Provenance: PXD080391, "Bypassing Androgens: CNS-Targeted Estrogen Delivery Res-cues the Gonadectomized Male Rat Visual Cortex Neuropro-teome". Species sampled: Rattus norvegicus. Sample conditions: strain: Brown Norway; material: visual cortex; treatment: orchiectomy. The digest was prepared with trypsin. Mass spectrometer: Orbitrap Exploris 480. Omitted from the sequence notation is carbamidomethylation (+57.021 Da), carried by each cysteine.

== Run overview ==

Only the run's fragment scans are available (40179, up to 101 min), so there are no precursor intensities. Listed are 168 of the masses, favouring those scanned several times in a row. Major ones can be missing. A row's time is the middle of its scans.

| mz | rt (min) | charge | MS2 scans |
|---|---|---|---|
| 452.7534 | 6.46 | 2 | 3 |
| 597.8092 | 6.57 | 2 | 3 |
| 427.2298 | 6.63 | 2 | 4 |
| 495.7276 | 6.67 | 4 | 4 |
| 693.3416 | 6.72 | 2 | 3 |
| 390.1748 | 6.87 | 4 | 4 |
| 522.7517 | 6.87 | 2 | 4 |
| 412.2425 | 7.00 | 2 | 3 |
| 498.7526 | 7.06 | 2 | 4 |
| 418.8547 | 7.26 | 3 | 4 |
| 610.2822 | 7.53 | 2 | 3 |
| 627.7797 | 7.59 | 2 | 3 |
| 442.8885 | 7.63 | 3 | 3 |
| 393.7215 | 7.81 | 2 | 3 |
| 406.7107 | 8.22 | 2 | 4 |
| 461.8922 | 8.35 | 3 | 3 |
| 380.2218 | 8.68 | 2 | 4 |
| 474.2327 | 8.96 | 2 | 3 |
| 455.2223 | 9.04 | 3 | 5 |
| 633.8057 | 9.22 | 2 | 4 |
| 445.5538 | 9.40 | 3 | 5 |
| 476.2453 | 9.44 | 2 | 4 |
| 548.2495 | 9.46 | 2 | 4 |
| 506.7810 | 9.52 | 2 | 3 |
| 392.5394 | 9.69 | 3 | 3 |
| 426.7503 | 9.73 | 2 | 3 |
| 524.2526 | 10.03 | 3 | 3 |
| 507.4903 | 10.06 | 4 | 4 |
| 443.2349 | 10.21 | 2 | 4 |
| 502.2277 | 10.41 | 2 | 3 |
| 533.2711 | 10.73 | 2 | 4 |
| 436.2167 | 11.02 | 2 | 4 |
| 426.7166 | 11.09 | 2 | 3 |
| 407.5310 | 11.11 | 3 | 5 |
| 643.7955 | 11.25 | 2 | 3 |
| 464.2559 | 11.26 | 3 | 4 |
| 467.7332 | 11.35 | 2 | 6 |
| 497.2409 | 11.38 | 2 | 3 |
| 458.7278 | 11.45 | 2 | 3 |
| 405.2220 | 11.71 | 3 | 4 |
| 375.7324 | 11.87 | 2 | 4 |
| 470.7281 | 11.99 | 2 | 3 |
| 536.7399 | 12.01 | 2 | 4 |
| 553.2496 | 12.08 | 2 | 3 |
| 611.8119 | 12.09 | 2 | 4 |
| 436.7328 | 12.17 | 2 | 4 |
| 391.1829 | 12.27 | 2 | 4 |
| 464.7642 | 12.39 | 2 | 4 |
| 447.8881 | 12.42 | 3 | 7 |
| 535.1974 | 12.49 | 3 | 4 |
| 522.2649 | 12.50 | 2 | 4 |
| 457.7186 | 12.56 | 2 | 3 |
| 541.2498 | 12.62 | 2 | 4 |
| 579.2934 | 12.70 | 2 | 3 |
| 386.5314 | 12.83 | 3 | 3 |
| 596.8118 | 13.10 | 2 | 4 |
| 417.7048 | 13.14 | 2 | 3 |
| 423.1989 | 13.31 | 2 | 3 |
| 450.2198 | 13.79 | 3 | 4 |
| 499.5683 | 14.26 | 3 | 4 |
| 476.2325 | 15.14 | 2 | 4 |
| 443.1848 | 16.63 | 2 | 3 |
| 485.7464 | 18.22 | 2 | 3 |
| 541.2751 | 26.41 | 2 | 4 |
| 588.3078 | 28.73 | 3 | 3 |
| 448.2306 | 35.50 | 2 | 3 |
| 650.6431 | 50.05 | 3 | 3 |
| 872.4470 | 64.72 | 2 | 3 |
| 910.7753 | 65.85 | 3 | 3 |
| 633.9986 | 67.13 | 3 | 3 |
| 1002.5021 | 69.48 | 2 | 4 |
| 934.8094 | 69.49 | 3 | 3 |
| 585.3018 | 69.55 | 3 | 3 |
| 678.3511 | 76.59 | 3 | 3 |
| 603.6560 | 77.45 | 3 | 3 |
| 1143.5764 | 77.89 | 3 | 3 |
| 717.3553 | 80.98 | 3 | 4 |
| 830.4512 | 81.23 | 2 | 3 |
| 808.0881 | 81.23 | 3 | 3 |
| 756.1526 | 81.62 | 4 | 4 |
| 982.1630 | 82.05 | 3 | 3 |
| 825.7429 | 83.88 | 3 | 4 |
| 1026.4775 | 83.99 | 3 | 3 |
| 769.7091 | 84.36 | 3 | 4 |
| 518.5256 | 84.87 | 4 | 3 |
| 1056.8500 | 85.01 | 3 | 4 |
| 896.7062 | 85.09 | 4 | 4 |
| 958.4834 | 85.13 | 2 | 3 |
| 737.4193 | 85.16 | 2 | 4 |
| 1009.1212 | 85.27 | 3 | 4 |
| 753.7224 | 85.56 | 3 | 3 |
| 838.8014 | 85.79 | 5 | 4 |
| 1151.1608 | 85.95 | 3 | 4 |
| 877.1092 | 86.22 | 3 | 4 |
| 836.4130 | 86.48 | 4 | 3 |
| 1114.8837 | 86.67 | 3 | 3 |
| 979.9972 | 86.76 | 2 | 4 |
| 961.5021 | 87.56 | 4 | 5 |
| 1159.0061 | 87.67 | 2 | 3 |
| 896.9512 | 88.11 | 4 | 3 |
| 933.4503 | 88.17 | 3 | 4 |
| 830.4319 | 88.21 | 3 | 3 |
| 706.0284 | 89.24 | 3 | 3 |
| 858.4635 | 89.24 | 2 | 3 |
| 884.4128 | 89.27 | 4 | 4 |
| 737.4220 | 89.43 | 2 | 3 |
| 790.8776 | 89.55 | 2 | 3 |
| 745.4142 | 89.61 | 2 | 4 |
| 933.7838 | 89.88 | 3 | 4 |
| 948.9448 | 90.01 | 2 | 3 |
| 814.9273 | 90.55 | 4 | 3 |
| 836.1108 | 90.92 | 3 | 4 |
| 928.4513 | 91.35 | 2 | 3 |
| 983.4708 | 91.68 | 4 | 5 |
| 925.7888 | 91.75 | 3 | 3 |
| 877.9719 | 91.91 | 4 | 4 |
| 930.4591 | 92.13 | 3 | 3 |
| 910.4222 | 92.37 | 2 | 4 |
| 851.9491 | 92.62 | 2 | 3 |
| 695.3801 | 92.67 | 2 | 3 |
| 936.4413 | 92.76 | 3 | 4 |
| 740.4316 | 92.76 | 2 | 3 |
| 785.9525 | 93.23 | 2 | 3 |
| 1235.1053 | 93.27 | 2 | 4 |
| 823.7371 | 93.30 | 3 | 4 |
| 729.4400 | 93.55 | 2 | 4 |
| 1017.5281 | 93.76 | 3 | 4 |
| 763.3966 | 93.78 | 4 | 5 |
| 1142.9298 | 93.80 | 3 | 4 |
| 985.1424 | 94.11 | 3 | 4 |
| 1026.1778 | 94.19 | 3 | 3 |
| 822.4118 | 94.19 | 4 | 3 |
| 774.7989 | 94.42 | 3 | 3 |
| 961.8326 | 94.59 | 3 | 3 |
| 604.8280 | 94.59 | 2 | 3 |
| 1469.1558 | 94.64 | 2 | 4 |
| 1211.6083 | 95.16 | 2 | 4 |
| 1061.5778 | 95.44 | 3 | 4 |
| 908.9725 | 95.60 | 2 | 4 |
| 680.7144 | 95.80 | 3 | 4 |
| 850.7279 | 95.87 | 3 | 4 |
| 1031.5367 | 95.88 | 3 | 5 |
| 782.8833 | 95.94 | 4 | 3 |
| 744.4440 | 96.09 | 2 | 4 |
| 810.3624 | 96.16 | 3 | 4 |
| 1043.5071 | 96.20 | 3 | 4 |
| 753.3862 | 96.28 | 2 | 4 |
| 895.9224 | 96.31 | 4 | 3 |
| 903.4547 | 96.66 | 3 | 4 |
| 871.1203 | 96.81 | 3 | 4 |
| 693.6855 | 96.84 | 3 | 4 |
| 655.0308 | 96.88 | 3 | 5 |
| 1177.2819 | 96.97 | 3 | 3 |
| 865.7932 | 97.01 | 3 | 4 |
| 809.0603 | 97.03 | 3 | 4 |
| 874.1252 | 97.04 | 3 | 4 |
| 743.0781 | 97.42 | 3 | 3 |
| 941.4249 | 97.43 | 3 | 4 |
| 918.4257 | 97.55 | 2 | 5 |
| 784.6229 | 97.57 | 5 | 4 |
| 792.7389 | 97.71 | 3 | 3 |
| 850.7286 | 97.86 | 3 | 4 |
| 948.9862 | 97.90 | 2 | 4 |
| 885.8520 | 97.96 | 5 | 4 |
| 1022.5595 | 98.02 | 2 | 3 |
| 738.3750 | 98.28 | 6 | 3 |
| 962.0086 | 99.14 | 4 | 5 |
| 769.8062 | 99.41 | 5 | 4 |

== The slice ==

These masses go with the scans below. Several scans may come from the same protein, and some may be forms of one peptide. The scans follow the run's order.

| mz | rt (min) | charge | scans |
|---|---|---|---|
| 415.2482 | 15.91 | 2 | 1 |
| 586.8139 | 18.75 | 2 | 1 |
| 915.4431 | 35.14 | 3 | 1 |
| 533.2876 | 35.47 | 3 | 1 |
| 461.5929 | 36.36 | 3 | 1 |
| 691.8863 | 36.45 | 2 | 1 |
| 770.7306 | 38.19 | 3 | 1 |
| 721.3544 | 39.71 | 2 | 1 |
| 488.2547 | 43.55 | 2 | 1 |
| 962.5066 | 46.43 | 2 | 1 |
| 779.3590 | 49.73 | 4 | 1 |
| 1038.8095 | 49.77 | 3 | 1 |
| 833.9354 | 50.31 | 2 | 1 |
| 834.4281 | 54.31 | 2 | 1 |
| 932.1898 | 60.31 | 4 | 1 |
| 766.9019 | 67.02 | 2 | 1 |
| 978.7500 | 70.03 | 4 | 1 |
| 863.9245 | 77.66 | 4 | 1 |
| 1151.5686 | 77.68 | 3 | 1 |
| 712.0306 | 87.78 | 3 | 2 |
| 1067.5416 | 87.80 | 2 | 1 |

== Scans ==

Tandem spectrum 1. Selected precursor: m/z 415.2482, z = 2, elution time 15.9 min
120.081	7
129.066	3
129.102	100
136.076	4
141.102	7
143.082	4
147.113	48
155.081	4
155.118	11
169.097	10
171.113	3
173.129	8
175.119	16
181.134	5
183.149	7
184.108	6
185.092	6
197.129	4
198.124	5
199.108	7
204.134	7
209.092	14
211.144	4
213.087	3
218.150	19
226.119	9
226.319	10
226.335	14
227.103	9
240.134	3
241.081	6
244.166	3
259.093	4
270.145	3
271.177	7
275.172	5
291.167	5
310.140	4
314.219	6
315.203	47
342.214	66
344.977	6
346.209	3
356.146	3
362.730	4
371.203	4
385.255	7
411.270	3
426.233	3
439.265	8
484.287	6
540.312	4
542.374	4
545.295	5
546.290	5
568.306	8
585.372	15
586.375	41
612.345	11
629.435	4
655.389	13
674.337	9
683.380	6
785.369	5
Top hit: RVDLAGAK
ID confidence: 0.99
From: Septin-9 (Septin9, Q9QZR6)
Interpreted peaks:
  129.102 y1-18
  147.113 y1
  218.150 y2
  275.172 y3
  346.209 y4
  371.203 b3
  484.287 b4
  612.345 b6
  655.389 a7
  683.380 b7

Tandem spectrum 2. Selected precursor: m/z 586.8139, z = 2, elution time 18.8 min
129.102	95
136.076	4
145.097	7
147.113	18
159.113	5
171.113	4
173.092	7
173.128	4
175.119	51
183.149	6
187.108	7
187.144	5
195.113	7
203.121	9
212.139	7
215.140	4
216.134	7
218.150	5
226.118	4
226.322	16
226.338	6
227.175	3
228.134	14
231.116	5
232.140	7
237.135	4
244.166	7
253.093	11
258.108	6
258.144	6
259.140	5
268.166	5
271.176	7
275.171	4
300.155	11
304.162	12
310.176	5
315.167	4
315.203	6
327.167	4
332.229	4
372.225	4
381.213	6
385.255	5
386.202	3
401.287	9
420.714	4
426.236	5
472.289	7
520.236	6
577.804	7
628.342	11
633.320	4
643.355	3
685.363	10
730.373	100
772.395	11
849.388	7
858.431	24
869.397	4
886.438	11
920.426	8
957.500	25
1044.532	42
Top hit: KSVQPISEER
ID confidence: 0.90
From: Septin-9 (Septin9, Q9QZR6)
Interpreted peaks:
  159.113 internal-SV-28
  175.119 y1
  187.108 internal-SV
  216.134 b2
  226.118 internal-QP
  228.134 internal-VQ
  304.162 y2
  315.167 internal-SVQ
  315.203 b3
  420.714 y7-18^2+
  426.236 b4-17
  520.236 y4
  633.320 y5
  730.373 y6
  858.431 y7
  957.500 y8
  1044.532 y9

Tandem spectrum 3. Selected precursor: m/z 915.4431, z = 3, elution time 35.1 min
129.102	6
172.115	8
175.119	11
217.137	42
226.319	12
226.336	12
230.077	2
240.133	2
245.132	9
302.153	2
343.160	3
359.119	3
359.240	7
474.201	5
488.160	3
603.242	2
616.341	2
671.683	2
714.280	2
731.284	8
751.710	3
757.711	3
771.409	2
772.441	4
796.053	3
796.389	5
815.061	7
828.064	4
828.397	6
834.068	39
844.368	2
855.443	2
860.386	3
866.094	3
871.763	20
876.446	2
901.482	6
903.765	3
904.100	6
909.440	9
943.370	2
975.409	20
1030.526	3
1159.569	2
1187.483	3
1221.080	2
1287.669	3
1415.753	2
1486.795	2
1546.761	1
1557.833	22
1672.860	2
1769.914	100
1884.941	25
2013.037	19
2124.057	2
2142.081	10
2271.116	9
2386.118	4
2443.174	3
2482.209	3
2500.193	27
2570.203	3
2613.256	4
Top hit: no reliable match

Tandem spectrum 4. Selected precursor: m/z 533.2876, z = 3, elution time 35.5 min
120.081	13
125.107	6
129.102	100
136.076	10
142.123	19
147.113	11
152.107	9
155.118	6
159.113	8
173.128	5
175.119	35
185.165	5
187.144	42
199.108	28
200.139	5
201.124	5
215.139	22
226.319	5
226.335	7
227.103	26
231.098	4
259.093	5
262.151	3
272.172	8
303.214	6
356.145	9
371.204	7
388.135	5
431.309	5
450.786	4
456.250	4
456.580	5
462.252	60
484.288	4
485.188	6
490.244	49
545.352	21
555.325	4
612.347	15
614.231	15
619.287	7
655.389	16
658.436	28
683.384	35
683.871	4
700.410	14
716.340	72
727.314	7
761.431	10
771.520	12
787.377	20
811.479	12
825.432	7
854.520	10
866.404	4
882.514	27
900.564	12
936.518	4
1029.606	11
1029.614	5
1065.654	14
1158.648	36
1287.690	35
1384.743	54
Relative to scan 1, the neutral mass is about 768.36 Da heavier. Shared peaks include scan 1's b3, b4, b6 and b7.
Top hit: RVDLAGAKAPEPMSR
ID confidence: 0.99
From: Septin-9 (Septin9, Q9QZR6)
Interpreted peaks:
  120.081 b2-17^2+
  175.119 y1
  262.151 y2
  371.204 b3
  484.288 b4
  490.244 y4
  555.325 b5
  612.347 b6
  619.287 y5
  655.389 a7
  683.384 b7
  716.340 y6
  787.377 y7
  811.479 b8
  854.520 a9
  882.514 b9
Probably mixed in: LTPEEEEILNKKR (3+), giving b2 215.139, y2 303.214, y3 431.309, y4 545.352, y5 658.436, y6 771.520, y7 900.564, y8 1029.606, y9 1158.648, y10 1287.690, y11 1384.743

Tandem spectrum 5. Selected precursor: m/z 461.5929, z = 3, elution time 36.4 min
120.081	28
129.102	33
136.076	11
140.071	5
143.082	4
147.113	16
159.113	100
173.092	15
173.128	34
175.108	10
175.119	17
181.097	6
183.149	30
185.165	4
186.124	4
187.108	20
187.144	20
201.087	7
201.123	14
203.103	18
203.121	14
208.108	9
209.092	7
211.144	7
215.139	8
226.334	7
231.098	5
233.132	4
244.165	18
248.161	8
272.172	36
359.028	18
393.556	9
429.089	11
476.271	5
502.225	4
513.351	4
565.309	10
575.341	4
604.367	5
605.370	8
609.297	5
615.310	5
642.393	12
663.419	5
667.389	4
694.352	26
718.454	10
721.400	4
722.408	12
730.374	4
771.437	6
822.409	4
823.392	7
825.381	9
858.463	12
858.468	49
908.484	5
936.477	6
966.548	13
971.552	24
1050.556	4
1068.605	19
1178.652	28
Top hit: SVQPISEERIPK
ID confidence: 0.99
From: Septin-9 (Septin9, Q9QZR6)
Interpreted peaks:
  129.102 y1-18
  147.113 y1
  159.113 a2
  187.108 b2
  244.165 y2
  502.225 internal-SEER
  513.351 y4
  642.393 y5
  771.437 y6
  858.468 y7
  971.552 y8
  1068.605 y9
  1178.652 y10-18

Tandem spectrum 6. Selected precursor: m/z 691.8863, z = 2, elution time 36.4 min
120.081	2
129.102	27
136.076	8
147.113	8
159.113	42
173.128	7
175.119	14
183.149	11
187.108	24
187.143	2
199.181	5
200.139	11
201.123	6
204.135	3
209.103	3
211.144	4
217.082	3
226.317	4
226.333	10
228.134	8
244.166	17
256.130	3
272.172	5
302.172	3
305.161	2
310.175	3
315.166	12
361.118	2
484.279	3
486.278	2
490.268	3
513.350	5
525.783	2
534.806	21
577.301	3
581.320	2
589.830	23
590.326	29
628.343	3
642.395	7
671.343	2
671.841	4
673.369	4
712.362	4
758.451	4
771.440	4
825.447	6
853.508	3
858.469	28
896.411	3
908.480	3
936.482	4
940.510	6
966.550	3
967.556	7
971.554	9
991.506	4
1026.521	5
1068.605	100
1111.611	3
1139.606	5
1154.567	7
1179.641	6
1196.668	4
The same neutral mass as scan 5, in a different charge state and at about the same time. Recurring here: scan 5's y1, y2, y4, y5, y6, y7, y8 and y9.
Top hit: SVQPISEERIPK
ID confidence: 0.99
From: Septin-9 (Septin9, Q9QZR6)
Interpreted peaks:
  129.102 y1-18
  147.113 y1
  159.113 a2
  173.128 internal-IS-28
  183.149 internal-PI-28
  187.108 b2
  200.139 internal-VQ-28
  201.123 internal-IS
  211.144 internal-PI
  217.082 internal-SE
  228.134 internal-VQ
  244.166 y2
  315.166 b3
  486.278 y8^2+
  513.350 y4
  534.806 y9^2+
  589.830 y10-18^2+
  590.326 y10-17^2+
  642.395 y5
  712.362 internal-PISEER
  771.440 y6
  858.469 y7
  971.554 y8
  1026.521 b9
  1068.605 y9
  1111.611 a10
  1139.606 b10
  1179.641 y10-17
  1196.668 y10

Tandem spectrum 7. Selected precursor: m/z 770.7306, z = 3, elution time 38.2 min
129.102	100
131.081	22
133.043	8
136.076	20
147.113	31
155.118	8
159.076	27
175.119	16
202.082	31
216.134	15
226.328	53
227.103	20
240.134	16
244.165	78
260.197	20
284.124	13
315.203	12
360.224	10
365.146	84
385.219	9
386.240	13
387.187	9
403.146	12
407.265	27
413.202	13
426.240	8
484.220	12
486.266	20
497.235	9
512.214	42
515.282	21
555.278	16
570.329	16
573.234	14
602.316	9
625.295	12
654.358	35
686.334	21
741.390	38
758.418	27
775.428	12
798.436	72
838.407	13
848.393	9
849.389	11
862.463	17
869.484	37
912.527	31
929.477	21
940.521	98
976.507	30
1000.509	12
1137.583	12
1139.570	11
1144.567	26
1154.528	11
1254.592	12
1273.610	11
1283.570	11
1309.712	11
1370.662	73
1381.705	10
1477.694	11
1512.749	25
Top hit: RVETPASKAPEGSAMPVTDAAPK
ID confidence: 0.99
From: Septin-9 (Septin9, Q9QZR6)
Interpreted peaks:
  129.102 y1-18
  147.113 y1
  216.134 internal-SK
  227.103 internal-PE
  240.134 internal-AAP
  244.165 y2
  284.124 internal-PEG
  315.203 y3
  385.219 b3
  386.240 y4
  387.187 internal-VTDA
  413.202 internal-PVTD
  426.240 b8-18^2+
  486.266 b4
  555.278 internal-PVTDAA
  573.234 internal-PEGSAM
  602.316 y6
  654.358 b6
  741.390 b7
  798.436 y8
  869.484 b8
  912.527 a9
  929.477 y9
  940.521 b9
  1000.509 y10
  1144.567 y12
  1273.610 y13
  1370.662 y14
  1381.705 b14
  1512.749 b15
Probably mixed in: SAEDYNSSNTLNVK (2+), giving b2 159.076, y3 360.224, b4 403.146, y7 775.428, y8 862.463, y9 976.507, y10 1139.570, y11 1254.592

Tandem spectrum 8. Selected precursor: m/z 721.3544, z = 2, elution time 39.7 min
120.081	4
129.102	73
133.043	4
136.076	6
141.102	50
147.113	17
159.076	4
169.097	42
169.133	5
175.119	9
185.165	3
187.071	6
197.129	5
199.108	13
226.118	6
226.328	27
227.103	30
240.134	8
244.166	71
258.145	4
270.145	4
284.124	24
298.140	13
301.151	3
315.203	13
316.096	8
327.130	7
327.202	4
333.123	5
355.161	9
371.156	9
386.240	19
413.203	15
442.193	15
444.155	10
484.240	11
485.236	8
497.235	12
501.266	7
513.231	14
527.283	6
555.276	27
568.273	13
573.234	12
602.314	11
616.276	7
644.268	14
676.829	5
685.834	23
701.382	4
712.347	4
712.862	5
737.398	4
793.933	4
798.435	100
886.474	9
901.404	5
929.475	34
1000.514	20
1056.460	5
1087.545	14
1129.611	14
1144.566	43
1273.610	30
Against scan 7, this peptide measures about 868.48 Da lighter. Recurring here: that scan's y3, y4, y6, y8, y9, y10, y12 and y13. Moved by the same mass: that scan's b14 to 513.231 (b6 here), b15 to 644.268 (b7 here).
Top hit: APEGSAMPVTDAAPK
ID confidence: 0.99
From: Septin-9 (Septin9, Q9QZR6)
Interpreted peaks:
  129.102 y1-18
  141.102 a2
  147.113 y1
  159.076 internal-SA
  169.097 b2
  169.133 internal-PV-28
  187.071 internal-EG
  197.129 internal-PV
  199.108 internal-PE-28
  227.103 internal-PE
  240.134 internal-AAP
  244.166 y2
  270.145 a3
  284.124 internal-PEG
  298.140 b3
  315.203 y3
  355.161 b4
  371.156 internal-PEGS
  386.240 y4
  413.203 internal-PVTD
  442.193 b5
  484.240 y5-17
  485.236 a6
  501.266 y5
  513.231 b6
  555.276 internal-PVTDAA
  573.234 internal-PEGSAM
  602.314 y6
  616.276 a7
  644.268 b7
  676.829 y14-18^2+
  685.834 y14^2+
  701.382 y7
  712.347 p-18^2+
  798.435 y8
  929.475 y9
  1000.514 y10
  1056.460 b11
  1087.545 y11
  1144.566 y12
  1273.610 y13

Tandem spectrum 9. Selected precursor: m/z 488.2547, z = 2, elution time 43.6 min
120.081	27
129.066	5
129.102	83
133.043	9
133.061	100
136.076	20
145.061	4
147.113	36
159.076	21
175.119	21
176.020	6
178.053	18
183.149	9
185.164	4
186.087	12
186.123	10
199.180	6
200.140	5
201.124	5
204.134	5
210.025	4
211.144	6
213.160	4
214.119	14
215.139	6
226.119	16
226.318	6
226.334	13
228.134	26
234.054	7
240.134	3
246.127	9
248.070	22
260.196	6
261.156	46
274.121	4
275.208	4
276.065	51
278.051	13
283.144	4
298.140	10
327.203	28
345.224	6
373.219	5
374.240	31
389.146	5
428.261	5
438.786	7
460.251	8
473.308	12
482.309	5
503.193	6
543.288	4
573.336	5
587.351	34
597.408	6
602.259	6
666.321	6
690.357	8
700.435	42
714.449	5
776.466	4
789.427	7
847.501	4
Top hit: DCLNVLNK
ID confidence: 0.80
Not ruled out: something unlisted, probability 0.20
From: Prefoldin subunit 5 (Pfdn5, B5DFN4), if the peptide is right
Interpreted peaks:
  129.102 y1-18
  133.043 C(cam) immonium
  147.113 y1
  248.070 a2
  261.156 y2
  276.065 b2
  327.203 internal-LNV
  374.240 y3
  389.146 b3
  473.308 y4
  503.193 b4
  587.351 y5
  602.259 b5
  700.435 y6

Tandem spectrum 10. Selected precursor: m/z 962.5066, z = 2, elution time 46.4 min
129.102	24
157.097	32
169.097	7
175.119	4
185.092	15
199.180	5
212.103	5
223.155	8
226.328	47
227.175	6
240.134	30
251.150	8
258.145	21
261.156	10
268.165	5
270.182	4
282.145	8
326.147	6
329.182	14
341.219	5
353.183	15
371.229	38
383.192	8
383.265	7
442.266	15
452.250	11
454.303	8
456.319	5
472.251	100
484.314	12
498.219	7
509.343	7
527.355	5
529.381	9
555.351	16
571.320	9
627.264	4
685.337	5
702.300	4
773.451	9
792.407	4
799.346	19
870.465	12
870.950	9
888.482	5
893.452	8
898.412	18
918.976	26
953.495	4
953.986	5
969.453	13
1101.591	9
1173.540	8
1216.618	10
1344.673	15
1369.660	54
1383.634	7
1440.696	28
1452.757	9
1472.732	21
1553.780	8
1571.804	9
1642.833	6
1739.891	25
Top hit: EKLIAPVADDETAVPNNK
ID confidence: 0.90
From: L-lactate dehydrogenase B chain (Ldhb, P42123)
Interpreted peaks:
  129.102 y1-18
  169.097 internal-AP
  199.180 internal-LI-28
  212.103 internal-PN
  227.175 internal-LI
  240.134 b2-18
  258.145 b2
  261.156 y2
  268.165 internal-APV
  326.147 internal-PNN
  371.229 b3
  383.192 internal-PVAD
  456.319 a4
  472.251 y4
  484.314 b4
  498.219 internal-PVADD
  527.355 a5
  555.351 b5
  571.320 y5
  627.264 internal-PVADDE
  685.337 y13^2+
  953.495 p-18^2+
  953.986 p-17^2+
  1173.540 y11
  1369.660 y13
  1440.696 y14
  1452.757 b14
  1553.780 y15

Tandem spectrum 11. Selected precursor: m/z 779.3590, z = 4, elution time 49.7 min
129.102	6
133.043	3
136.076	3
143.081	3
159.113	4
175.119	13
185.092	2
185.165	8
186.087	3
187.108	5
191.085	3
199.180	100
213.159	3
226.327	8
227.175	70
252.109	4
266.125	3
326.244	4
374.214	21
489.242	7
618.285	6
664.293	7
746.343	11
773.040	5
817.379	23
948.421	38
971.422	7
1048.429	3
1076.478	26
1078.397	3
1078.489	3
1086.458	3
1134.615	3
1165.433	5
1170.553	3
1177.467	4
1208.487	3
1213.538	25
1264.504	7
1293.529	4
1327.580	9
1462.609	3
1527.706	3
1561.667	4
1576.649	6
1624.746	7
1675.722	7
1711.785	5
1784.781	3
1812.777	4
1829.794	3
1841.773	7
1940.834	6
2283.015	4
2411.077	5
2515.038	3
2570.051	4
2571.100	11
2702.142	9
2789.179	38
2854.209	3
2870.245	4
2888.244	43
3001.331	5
Top hit: LLVSMCQGNRDESPSINHQMAQEDAQR
ID confidence: 0.99
From: Annexin (Anxa7, F7F6D1)
Interpreted peaks:
  133.043 C(cam) immonium
  159.113 internal-VS-28
  175.119 y1
  185.092 internal-SP
  185.165 internal-LV-28
  186.087 internal-QG
  187.108 internal-VS
  199.180 a2
  213.159 internal-LV
  227.175 b2
  252.109 internal-NH
  266.125 internal-HQ
  326.244 b3
  374.214 y3
  489.242 y4
  618.285 y5
  664.293 y11^2+
  746.343 y6
  817.379 y7
  948.421 y8
  1076.478 y9
  1213.538 y10
  1327.580 y11
  1527.706 y13
  1624.746 y14
  1711.785 y15
  2283.015 y20
  2411.077 y21
  2571.100 y22
  2702.142 y23
  2789.179 y24
  2870.245 y25-18
  2888.244 y25
  3001.331 y26

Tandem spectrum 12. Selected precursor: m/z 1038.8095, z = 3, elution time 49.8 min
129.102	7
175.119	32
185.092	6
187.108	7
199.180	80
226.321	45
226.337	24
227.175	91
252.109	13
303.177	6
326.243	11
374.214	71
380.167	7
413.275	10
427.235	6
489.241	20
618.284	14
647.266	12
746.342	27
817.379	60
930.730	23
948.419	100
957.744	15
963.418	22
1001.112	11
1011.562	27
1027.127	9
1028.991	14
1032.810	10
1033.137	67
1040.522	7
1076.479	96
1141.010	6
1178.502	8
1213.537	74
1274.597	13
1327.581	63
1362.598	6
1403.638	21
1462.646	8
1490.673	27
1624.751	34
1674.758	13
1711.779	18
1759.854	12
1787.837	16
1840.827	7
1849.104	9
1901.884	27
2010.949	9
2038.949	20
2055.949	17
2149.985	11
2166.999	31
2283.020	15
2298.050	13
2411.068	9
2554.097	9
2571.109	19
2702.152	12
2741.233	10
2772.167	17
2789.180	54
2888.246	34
Same neutral mass as scan 11, at another charge and at about the same time. Shared peaks include scan 11's y14, y15, y20, y21, y22, y23, y24 and y25.
Top hit: LLVSMCQGNRDESPSINHQMAQEDAQR
ID confidence: 0.99
From: Annexin (Anxa7, F7F6D1)
Interpreted peaks:
  175.119 y1
  185.092 internal-SP
  187.108 internal-VS
  199.180 a2
  227.175 b2
  252.109 internal-NH
  303.177 y2
  326.243 b3
  374.214 y3
  380.167 internal-NHQ
  413.275 b4
  489.241 y4
  618.284 y5
  746.342 y6
  817.379 y7
  948.419 y8
  963.418 y25^3+
  1001.112 y26^3+
  1032.810 p-18^3+
  1033.137 p-17^3+
  1076.479 y9
  1141.010 b20-17^2+
  1213.537 y10
  1274.597 b11
  1327.581 y11
  1362.598 b24-17^2+
  1403.638 b12
  1490.673 b13
  1624.751 y14
  1674.758 b15
  1711.779 y15
  1759.854 a16
  1787.837 b16
  1840.827 y16
  1901.884 b17
  2010.949 a18
  2038.949 b18
  2149.985 b19-17
  2166.999 b19
  2283.020 y20
  2298.050 b20
  2411.068 y21
  2554.097 y22-17
  2571.109 y22
  2702.152 y23
  2772.167 y24-17
  2789.180 y24
  2888.246 y25

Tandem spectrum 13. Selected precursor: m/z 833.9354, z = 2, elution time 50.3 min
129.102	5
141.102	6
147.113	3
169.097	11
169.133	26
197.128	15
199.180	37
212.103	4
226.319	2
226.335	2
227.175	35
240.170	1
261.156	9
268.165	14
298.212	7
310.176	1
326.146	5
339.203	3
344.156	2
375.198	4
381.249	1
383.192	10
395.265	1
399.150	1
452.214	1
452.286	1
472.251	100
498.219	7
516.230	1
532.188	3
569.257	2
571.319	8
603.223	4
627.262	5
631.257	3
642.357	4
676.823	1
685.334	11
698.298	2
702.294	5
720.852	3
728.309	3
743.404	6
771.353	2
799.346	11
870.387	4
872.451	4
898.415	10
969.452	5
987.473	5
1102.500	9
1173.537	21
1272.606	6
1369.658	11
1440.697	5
Against scan 10, this peptide measures about 257.14 Da lighter. Shared peaks include that scan's y2, y4, y5, y11, y13, y13^2+ and y14. Shifted by that mass: scan 10's b4 to 227.175 (b2 here), b5 to 298.212 (b3 here).
Top hit: LIAPVADDETAVPNNK
ID confidence: 0.99
From: L-lactate dehydrogenase B chain (Ldhb, P42123)
Interpreted peaks:
  129.102 y1-18
  141.102 internal-AP-28
  147.113 y1
  169.097 internal-AP
  169.133 internal-PV-28
  197.128 internal-PV
  199.180 a2
  212.103 internal-PN
  227.175 b2
  261.156 y2
  268.165 internal-APV
  298.212 b3
  326.146 internal-PNN
  339.203 internal-APVA
  375.198 y3
  381.249 internal-IAPV
  383.192 internal-PVAD
  395.265 b4
  472.251 y4
  498.219 internal-PVADD
  571.319 y5
  627.262 internal-PVADDE
  642.357 y6
  676.823 y13-17^2+
  685.334 y13^2+
  720.852 y14^2+
  743.404 y7
  872.451 y8
  987.473 y9
  1102.500 y10
  1173.537 y11
  1272.606 y12
  1369.658 y13
  1440.697 y14

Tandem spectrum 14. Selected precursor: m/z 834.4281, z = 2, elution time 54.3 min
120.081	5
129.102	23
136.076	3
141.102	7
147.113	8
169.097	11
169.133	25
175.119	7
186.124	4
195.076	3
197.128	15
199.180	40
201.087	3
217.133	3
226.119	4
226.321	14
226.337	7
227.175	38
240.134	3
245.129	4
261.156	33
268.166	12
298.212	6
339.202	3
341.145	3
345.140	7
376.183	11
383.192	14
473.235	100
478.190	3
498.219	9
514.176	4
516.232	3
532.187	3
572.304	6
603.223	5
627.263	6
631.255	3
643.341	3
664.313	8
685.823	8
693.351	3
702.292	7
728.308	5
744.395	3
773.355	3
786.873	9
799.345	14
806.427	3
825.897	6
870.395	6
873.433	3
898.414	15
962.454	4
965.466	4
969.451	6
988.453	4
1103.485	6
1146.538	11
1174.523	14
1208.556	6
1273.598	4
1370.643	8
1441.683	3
Compared with scan 13, this peptide measures about 0.99 Da heavier. Recurring here: scan 13's b2, b3, y1 and y2. Moved by the same mass: that scan's y3 to 376.183, y4 to 473.235, y5 to 572.304, y6 to 643.341, y7 to 744.395.
Top hit: LIAPVADDETAVPN[+0.9840]NK
ID confidence: 0.95
From: L-lactate dehydrogenase B chain (Ldhb, P42123)
Interpreted peaks:
  129.102 y1-18
  141.102 internal-AP-28
  147.113 y1
  169.097 internal-AP
  169.133 internal-PV-28
  197.128 internal-PV
  199.180 a2
  227.175 b2
  261.156 y2
  268.166 internal-APV
  298.212 b3
  339.202 internal-APVA
  376.183 y3
  383.192 internal-PVAD
  473.235 y4
  498.219 internal-PVADD
  572.304 y5
  627.263 internal-PVADDE
  643.341 y6
  685.823 y13^2+
  744.395 y7
  873.433 y8
  988.453 y9
  1103.485 y10
  1174.523 y11
  1273.598 y12
  1370.643 y13
  1441.683 y14

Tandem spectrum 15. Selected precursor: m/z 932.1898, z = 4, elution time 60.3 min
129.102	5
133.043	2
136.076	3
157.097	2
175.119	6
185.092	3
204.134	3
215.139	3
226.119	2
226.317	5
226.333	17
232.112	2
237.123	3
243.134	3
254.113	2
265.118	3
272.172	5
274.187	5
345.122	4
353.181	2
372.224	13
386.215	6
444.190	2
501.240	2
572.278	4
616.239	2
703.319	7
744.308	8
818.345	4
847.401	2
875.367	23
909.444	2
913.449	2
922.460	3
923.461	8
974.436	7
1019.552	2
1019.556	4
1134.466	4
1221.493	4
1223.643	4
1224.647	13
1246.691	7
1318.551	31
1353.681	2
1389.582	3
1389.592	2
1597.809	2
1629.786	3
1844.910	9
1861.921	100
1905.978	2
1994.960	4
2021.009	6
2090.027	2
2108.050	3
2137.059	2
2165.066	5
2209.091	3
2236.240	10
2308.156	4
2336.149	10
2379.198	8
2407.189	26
Top hit: LEPRPPVTEVPYRNQEDSEVAPSCVGDMADNPR via the M+1 peak
ID confidence: 0.99
From: a variant or close relative of Septin-9 (Septin9, Q9QZR6)
Interpreted peaks:
  133.043 C(cam) immonium
  136.076 Y immonium
  175.119 y1
  215.139 a2
  243.134 b2
  272.172 y2
  345.122 internal-PSC
  386.215 y3
  444.190 internal-PSCV
  501.240 y4
  572.278 y5
  616.239 internal-PSCVGD
  703.319 y6
  818.345 y7
  875.367 y8
  974.436 y9
  1019.552 b9
  1134.466 y10
  1221.493 y11
  1318.551 y12
  1389.592 y13
  1905.978 b16
  2021.009 b17
  2090.027 b18-18
  2108.050 b18
  2308.156 a20
  2336.149 b20
  2379.198 a21
  2407.189 b21

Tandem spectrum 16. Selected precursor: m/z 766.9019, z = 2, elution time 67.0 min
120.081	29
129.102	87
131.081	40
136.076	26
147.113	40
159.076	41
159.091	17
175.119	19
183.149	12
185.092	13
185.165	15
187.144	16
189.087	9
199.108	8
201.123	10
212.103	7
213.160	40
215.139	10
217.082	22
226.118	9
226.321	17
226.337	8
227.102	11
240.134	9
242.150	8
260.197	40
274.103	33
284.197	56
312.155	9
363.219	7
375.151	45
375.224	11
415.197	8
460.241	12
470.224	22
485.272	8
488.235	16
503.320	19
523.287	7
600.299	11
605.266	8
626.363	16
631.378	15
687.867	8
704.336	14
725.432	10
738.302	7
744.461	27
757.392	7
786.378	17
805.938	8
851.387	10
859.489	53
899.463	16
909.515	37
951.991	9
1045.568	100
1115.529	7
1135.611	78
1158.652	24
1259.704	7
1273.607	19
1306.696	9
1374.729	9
Top hit: SADTLWDIQKDLK
ID confidence: 0.99
From: L-lactate dehydrogenase B chain (Ldhb, P42123)
Interpreted peaks:
  129.102 y1-18
  131.081 a2
  147.113 y1
  159.076 b2
  159.091 W immonium
  187.144 internal-TL-28
  189.087 internal-DT-28
  215.139 internal-TL
  217.082 internal-DT
  242.150 internal-IQ
  260.197 y2
  274.103 b3
  375.151 b4
  375.224 y3
  415.197 internal-LWD
  460.241 a5
  470.224 b5-18
  485.272 internal-DIQK
  488.235 b5
  503.320 y4
  523.287 y8^2+
  631.378 y5
  687.867 y11^2+
  744.461 y6
  859.489 y7
  1045.568 y8
  1158.652 y9
  1259.704 y10
  1273.607 b11
  1374.729 y11
Probably mixed in: VLALPEPSPAAPTLR (2+), giving y1 175.119, b2 213.160, b3 284.197, y7 725.432, y9 909.515, y11 1135.611

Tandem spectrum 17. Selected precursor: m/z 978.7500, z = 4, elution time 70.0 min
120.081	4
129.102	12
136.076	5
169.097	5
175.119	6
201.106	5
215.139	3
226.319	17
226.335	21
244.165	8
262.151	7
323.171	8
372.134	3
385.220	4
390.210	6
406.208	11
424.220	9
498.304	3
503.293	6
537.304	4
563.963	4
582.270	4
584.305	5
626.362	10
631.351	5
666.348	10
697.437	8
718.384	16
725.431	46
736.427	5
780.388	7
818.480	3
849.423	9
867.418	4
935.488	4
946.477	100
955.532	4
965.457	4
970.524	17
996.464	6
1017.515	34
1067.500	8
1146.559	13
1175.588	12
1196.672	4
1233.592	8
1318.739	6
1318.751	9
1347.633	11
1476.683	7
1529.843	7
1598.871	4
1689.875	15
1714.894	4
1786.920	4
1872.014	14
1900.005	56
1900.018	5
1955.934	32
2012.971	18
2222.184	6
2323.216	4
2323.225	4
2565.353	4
Top hit: RVEIQVPKPAEAPNCPLPPQTLENSEAPMSQLQSR
ID confidence: 0.99
From: Septin-9 (Septin9, Q9QZR6)
Interpreted peaks:
  120.081 b2-17^2+
  169.097 internal-PA
  175.119 y1
  215.139 internal-TL
  262.151 y2
  323.171 internal-PPQ
  372.134 internal-PNC
  385.220 b3
  390.210 y3
  424.220 internal-PPQT
  498.304 b4
  503.293 y4
  537.304 internal-PPQTL
  563.963 b15^3+
  582.270 internal-PNCPL
  626.362 b5
  631.351 y5
  666.348 internal-PPQTLE
  697.437 a6
  718.384 y6
  725.431 b6
  849.423 y7
  946.477 y8
  1017.515 y9
  1146.559 y10
  1233.592 y11
  1318.751 b12
  1347.633 y12
  1476.683 y13
  1529.843 b14
  1689.875 b15
  1786.920 b16
  1872.014 a17
  1900.005 b17
  2012.971 y18
  2222.184 b20
  2323.225 b21
  2565.353 b23

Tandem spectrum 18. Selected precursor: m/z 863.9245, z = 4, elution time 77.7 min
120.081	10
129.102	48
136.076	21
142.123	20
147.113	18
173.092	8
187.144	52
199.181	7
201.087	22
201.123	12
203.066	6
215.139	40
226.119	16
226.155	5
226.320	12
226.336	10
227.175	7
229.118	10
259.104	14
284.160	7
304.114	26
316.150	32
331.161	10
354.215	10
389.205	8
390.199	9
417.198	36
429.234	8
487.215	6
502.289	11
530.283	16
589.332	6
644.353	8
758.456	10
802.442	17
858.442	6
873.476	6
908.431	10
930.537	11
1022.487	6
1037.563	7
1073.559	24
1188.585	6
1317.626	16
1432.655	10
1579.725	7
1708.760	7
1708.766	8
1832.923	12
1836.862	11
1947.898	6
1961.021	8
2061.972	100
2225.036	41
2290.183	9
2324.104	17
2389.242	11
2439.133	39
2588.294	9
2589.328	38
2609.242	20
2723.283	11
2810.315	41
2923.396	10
Top hit: ITSDLLSNGIDVYPQKEFDEDAEDRLVNEK
ID confidence: 0.99
From: a variant or close relative of Septin-9 (Septin9, Q9QZR6)
Interpreted peaks:
  120.081 F immonium
  129.102 y1-18
  136.076 Y immonium
  147.113 y1
  173.092 internal-AE-28
  187.144 a2
  199.181 internal-LL-28
  201.087 internal-AE
  201.123 internal-LS
  203.066 internal-SD
  215.139 b2
  226.119 internal-PQ
  227.175 internal-LL
  229.118 internal-DL
  259.104 internal-SNG
  284.160 b3-18
  304.114 internal-TSD
  316.150 internal-SDL
  354.215 internal-PQK
  389.205 a4
  390.199 y3
  417.198 b4
  429.234 internal-SDLL
  502.289 a5
  530.283 b5
  758.456 y6
  873.476 y7
  908.431 y23^3+
  1022.487 y17-18^2+
  1073.559 y9
  1188.585 y10
  1317.626 y11
  1432.655 y12
  1579.725 y13
  1708.766 y14
  1836.862 y15
  1947.898 y16-17
  2061.972 y17
  2225.036 y18
  2324.104 y19
  2439.133 y20
  2609.242 y22
  2723.283 y23
  2810.315 y24
  2923.396 y25

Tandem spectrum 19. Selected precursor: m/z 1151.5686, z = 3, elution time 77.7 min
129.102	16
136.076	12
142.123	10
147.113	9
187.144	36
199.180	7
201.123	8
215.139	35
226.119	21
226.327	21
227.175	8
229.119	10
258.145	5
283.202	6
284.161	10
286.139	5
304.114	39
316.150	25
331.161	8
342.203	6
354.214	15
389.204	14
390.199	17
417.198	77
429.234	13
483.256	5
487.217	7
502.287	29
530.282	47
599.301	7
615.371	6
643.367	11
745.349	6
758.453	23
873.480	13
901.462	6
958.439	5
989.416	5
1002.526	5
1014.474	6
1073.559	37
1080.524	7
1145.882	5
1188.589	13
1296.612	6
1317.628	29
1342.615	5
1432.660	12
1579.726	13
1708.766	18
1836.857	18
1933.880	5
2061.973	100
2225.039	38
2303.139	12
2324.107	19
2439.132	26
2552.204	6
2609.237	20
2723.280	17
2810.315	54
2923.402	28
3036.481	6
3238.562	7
Same neutral mass as scan 18, at another charge and at about the same time. Recurring here: scan 18's y17, y18, y19, y20, y22, y23, y24 and y25.
Top hit: ITSDLLSNGIDVYPQKEFDEDAEDRLVNEK
ID confidence: 0.90
From: a variant or close relative of Septin-9 (Septin9, Q9QZR6)
Interpreted peaks:
  129.102 y1-18
  136.076 Y immonium
  147.113 y1
  187.144 a2
  199.180 internal-LL-28
  201.123 internal-LS
  215.139 b2
  226.119 internal-PQ
  227.175 internal-LL
  229.119 internal-DL
  258.145 y2-18
  284.161 b3-18
  286.139 internal-GID
  304.114 internal-TSD
  316.150 internal-SDL
  342.203 internal-DLL
  354.214 internal-PQK
  389.204 a4
  390.199 y3
  417.198 b4
  429.234 internal-SDLL
  483.256 internal-PQKE
  502.287 a5
  530.282 b5
  615.371 a6
  643.367 b6
  745.349 internal-PQKEFD
  758.453 y6
  873.480 y7
  901.462 b9
  1002.526 y8
  1073.559 y9
  1145.882 p-17^3+
  1188.589 y10
  1296.612 y22-17^2+
  1317.628 y11
  1432.660 y12
  1579.726 y13
  1708.766 y14
  1836.857 y15
  2061.973 y17
  2225.039 y18
  2324.107 y19
  2439.132 y20
  2552.204 y21
  2609.237 y22
  2723.280 y23
  2810.315 y24
  2923.402 y25
  3036.481 y26
  3238.562 y28

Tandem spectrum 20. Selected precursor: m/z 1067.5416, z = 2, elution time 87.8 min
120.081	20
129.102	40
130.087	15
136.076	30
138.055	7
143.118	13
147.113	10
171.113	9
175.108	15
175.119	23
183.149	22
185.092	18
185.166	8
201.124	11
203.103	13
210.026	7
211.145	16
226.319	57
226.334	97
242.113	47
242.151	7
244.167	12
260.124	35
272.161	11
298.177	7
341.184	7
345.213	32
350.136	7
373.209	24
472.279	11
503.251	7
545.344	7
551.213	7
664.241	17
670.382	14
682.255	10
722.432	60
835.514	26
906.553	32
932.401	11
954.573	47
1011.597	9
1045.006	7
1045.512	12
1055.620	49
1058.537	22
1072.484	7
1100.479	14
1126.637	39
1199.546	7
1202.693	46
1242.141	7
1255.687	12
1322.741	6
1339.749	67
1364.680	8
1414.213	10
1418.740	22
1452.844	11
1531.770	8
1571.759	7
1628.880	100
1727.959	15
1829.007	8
Top hit: ESGYNMIHFTPLQALGLSR
ID confidence: 0.90
From: Glycogen debranching enzyme (Agl, A6HVA9)
Interpreted peaks:
  120.081 F immonium
  136.076 Y immonium
  175.119 y1
  242.151 internal-ALG
  545.344 y5
  551.213 b5
  664.241 b6-18
  670.382 y12^2+
  682.255 b6
  932.401 b8
  954.573 y9
  1055.620 y10
  1058.537 p-18^2+
  1202.693 y11
  1322.741 y12-17
  1339.749 y12
  1452.844 y13
  1571.759 b14-18

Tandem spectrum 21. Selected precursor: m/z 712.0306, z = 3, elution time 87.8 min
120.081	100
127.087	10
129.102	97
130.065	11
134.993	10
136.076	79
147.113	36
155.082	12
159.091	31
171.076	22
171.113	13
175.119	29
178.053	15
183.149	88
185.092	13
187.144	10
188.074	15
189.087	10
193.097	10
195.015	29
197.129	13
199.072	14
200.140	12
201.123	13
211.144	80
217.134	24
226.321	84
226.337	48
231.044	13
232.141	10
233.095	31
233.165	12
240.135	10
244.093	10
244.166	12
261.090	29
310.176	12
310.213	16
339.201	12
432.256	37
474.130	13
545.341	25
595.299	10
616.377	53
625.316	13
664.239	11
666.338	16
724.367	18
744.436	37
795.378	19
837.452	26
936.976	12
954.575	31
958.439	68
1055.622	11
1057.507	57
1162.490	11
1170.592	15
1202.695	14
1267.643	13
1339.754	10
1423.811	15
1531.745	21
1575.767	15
Same neutral mass as scan 20, in a different charge state and at about the same time. The peaks in common include that scan's y1, y5, y9, y10, y11 and y12.
Top hit: ESGYNMIHFTPLQALGLSR
ID confidence: 0.99
From: Glycogen debranching enzyme (Agl, A6HVA9)
Interpreted peaks:
  120.081 F immonium
  136.076 Y immonium
  175.119 y1
  189.087 a2
  199.072 b2-18
  339.201 internal-PLQ
  432.256 y4
  545.341 y5
  616.377 y6
  664.239 b6-18
  744.436 y7
  795.378 b14^2+
  936.976 b17^2+
  954.575 y9
  1055.622 y10
  1162.490 b10-18
  1202.695 y11
  1339.754 y12

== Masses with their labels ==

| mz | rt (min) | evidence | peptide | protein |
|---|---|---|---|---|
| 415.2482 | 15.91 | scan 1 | RVDLAGAK | Septin9 |
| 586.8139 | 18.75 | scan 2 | KSVQPISEER | Septin9 |
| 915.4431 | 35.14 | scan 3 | not assigned | - |
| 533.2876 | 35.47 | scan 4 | RVDLAGAKAPEPMSR | Septin9 |
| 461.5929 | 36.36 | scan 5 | SVQPISEERIPK | Septin9 |
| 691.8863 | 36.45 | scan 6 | SVQPISEERIPK | Septin9 |
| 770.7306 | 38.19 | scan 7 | RVETPASKAPEGSAMPVTDAAPK | Septin9 |
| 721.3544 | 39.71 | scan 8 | APEGSAMPVTDAAPK | Septin9 |
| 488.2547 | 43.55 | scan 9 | DCLNVLNK (uncertain) | Pfdn5, if the peptide is right |
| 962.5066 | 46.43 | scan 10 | EKLIAPVADDETAVPNNK | Ldhb |
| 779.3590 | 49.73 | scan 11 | LLVSMCQGNRDESPSINHQMAQEDAQR | Anxa7 |
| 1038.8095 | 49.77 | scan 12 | LLVSMCQGNRDESPSINHQMAQEDAQR | Anxa7 |
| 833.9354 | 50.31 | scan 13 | LIAPVADDETAVPNNK | Ldhb |
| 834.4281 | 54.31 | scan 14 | LIAPVADDETAVPN[+0.9840]NK | Ldhb |
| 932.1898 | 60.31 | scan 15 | LEPRPPVTEVPYRNQEDSEVAPSCVGDMADNPR via the M+1 peak | a variant or close relative of Septin9 |
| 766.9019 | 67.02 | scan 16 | SADTLWDIQKDLK | Ldhb |
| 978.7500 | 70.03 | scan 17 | RVEIQVPKPAEAPNCPLPPQTLENSEAPMSQLQSR | Septin9 |
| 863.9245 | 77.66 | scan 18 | ITSDLLSNGIDVYPQKEFDEDAEDRLVNEK | a variant or close relative of Septin9 |
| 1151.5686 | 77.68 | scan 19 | ITSDLLSNGIDVYPQKEFDEDAEDRLVNEK | a variant or close relative of Septin9 |
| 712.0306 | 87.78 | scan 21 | ESGYNMIHFTPLQALGLSR | Agl |
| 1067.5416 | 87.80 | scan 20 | ESGYNMIHFTPLQALGLSR | Agl |

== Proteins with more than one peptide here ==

- Scans 1, 2, 4, 5, 6, 7, 8, 15, 17, 18 and 19: 9 peptides of Septin-9 (Septin9, Q9QZR6) or of its close relatives.
- Scans 10, 13, 14 and 16: 3 peptides of L-lactate dehydrogenase B chain (Ldhb, P42123). These scans cover residues 6-23 and 320-332 of its 334 residues.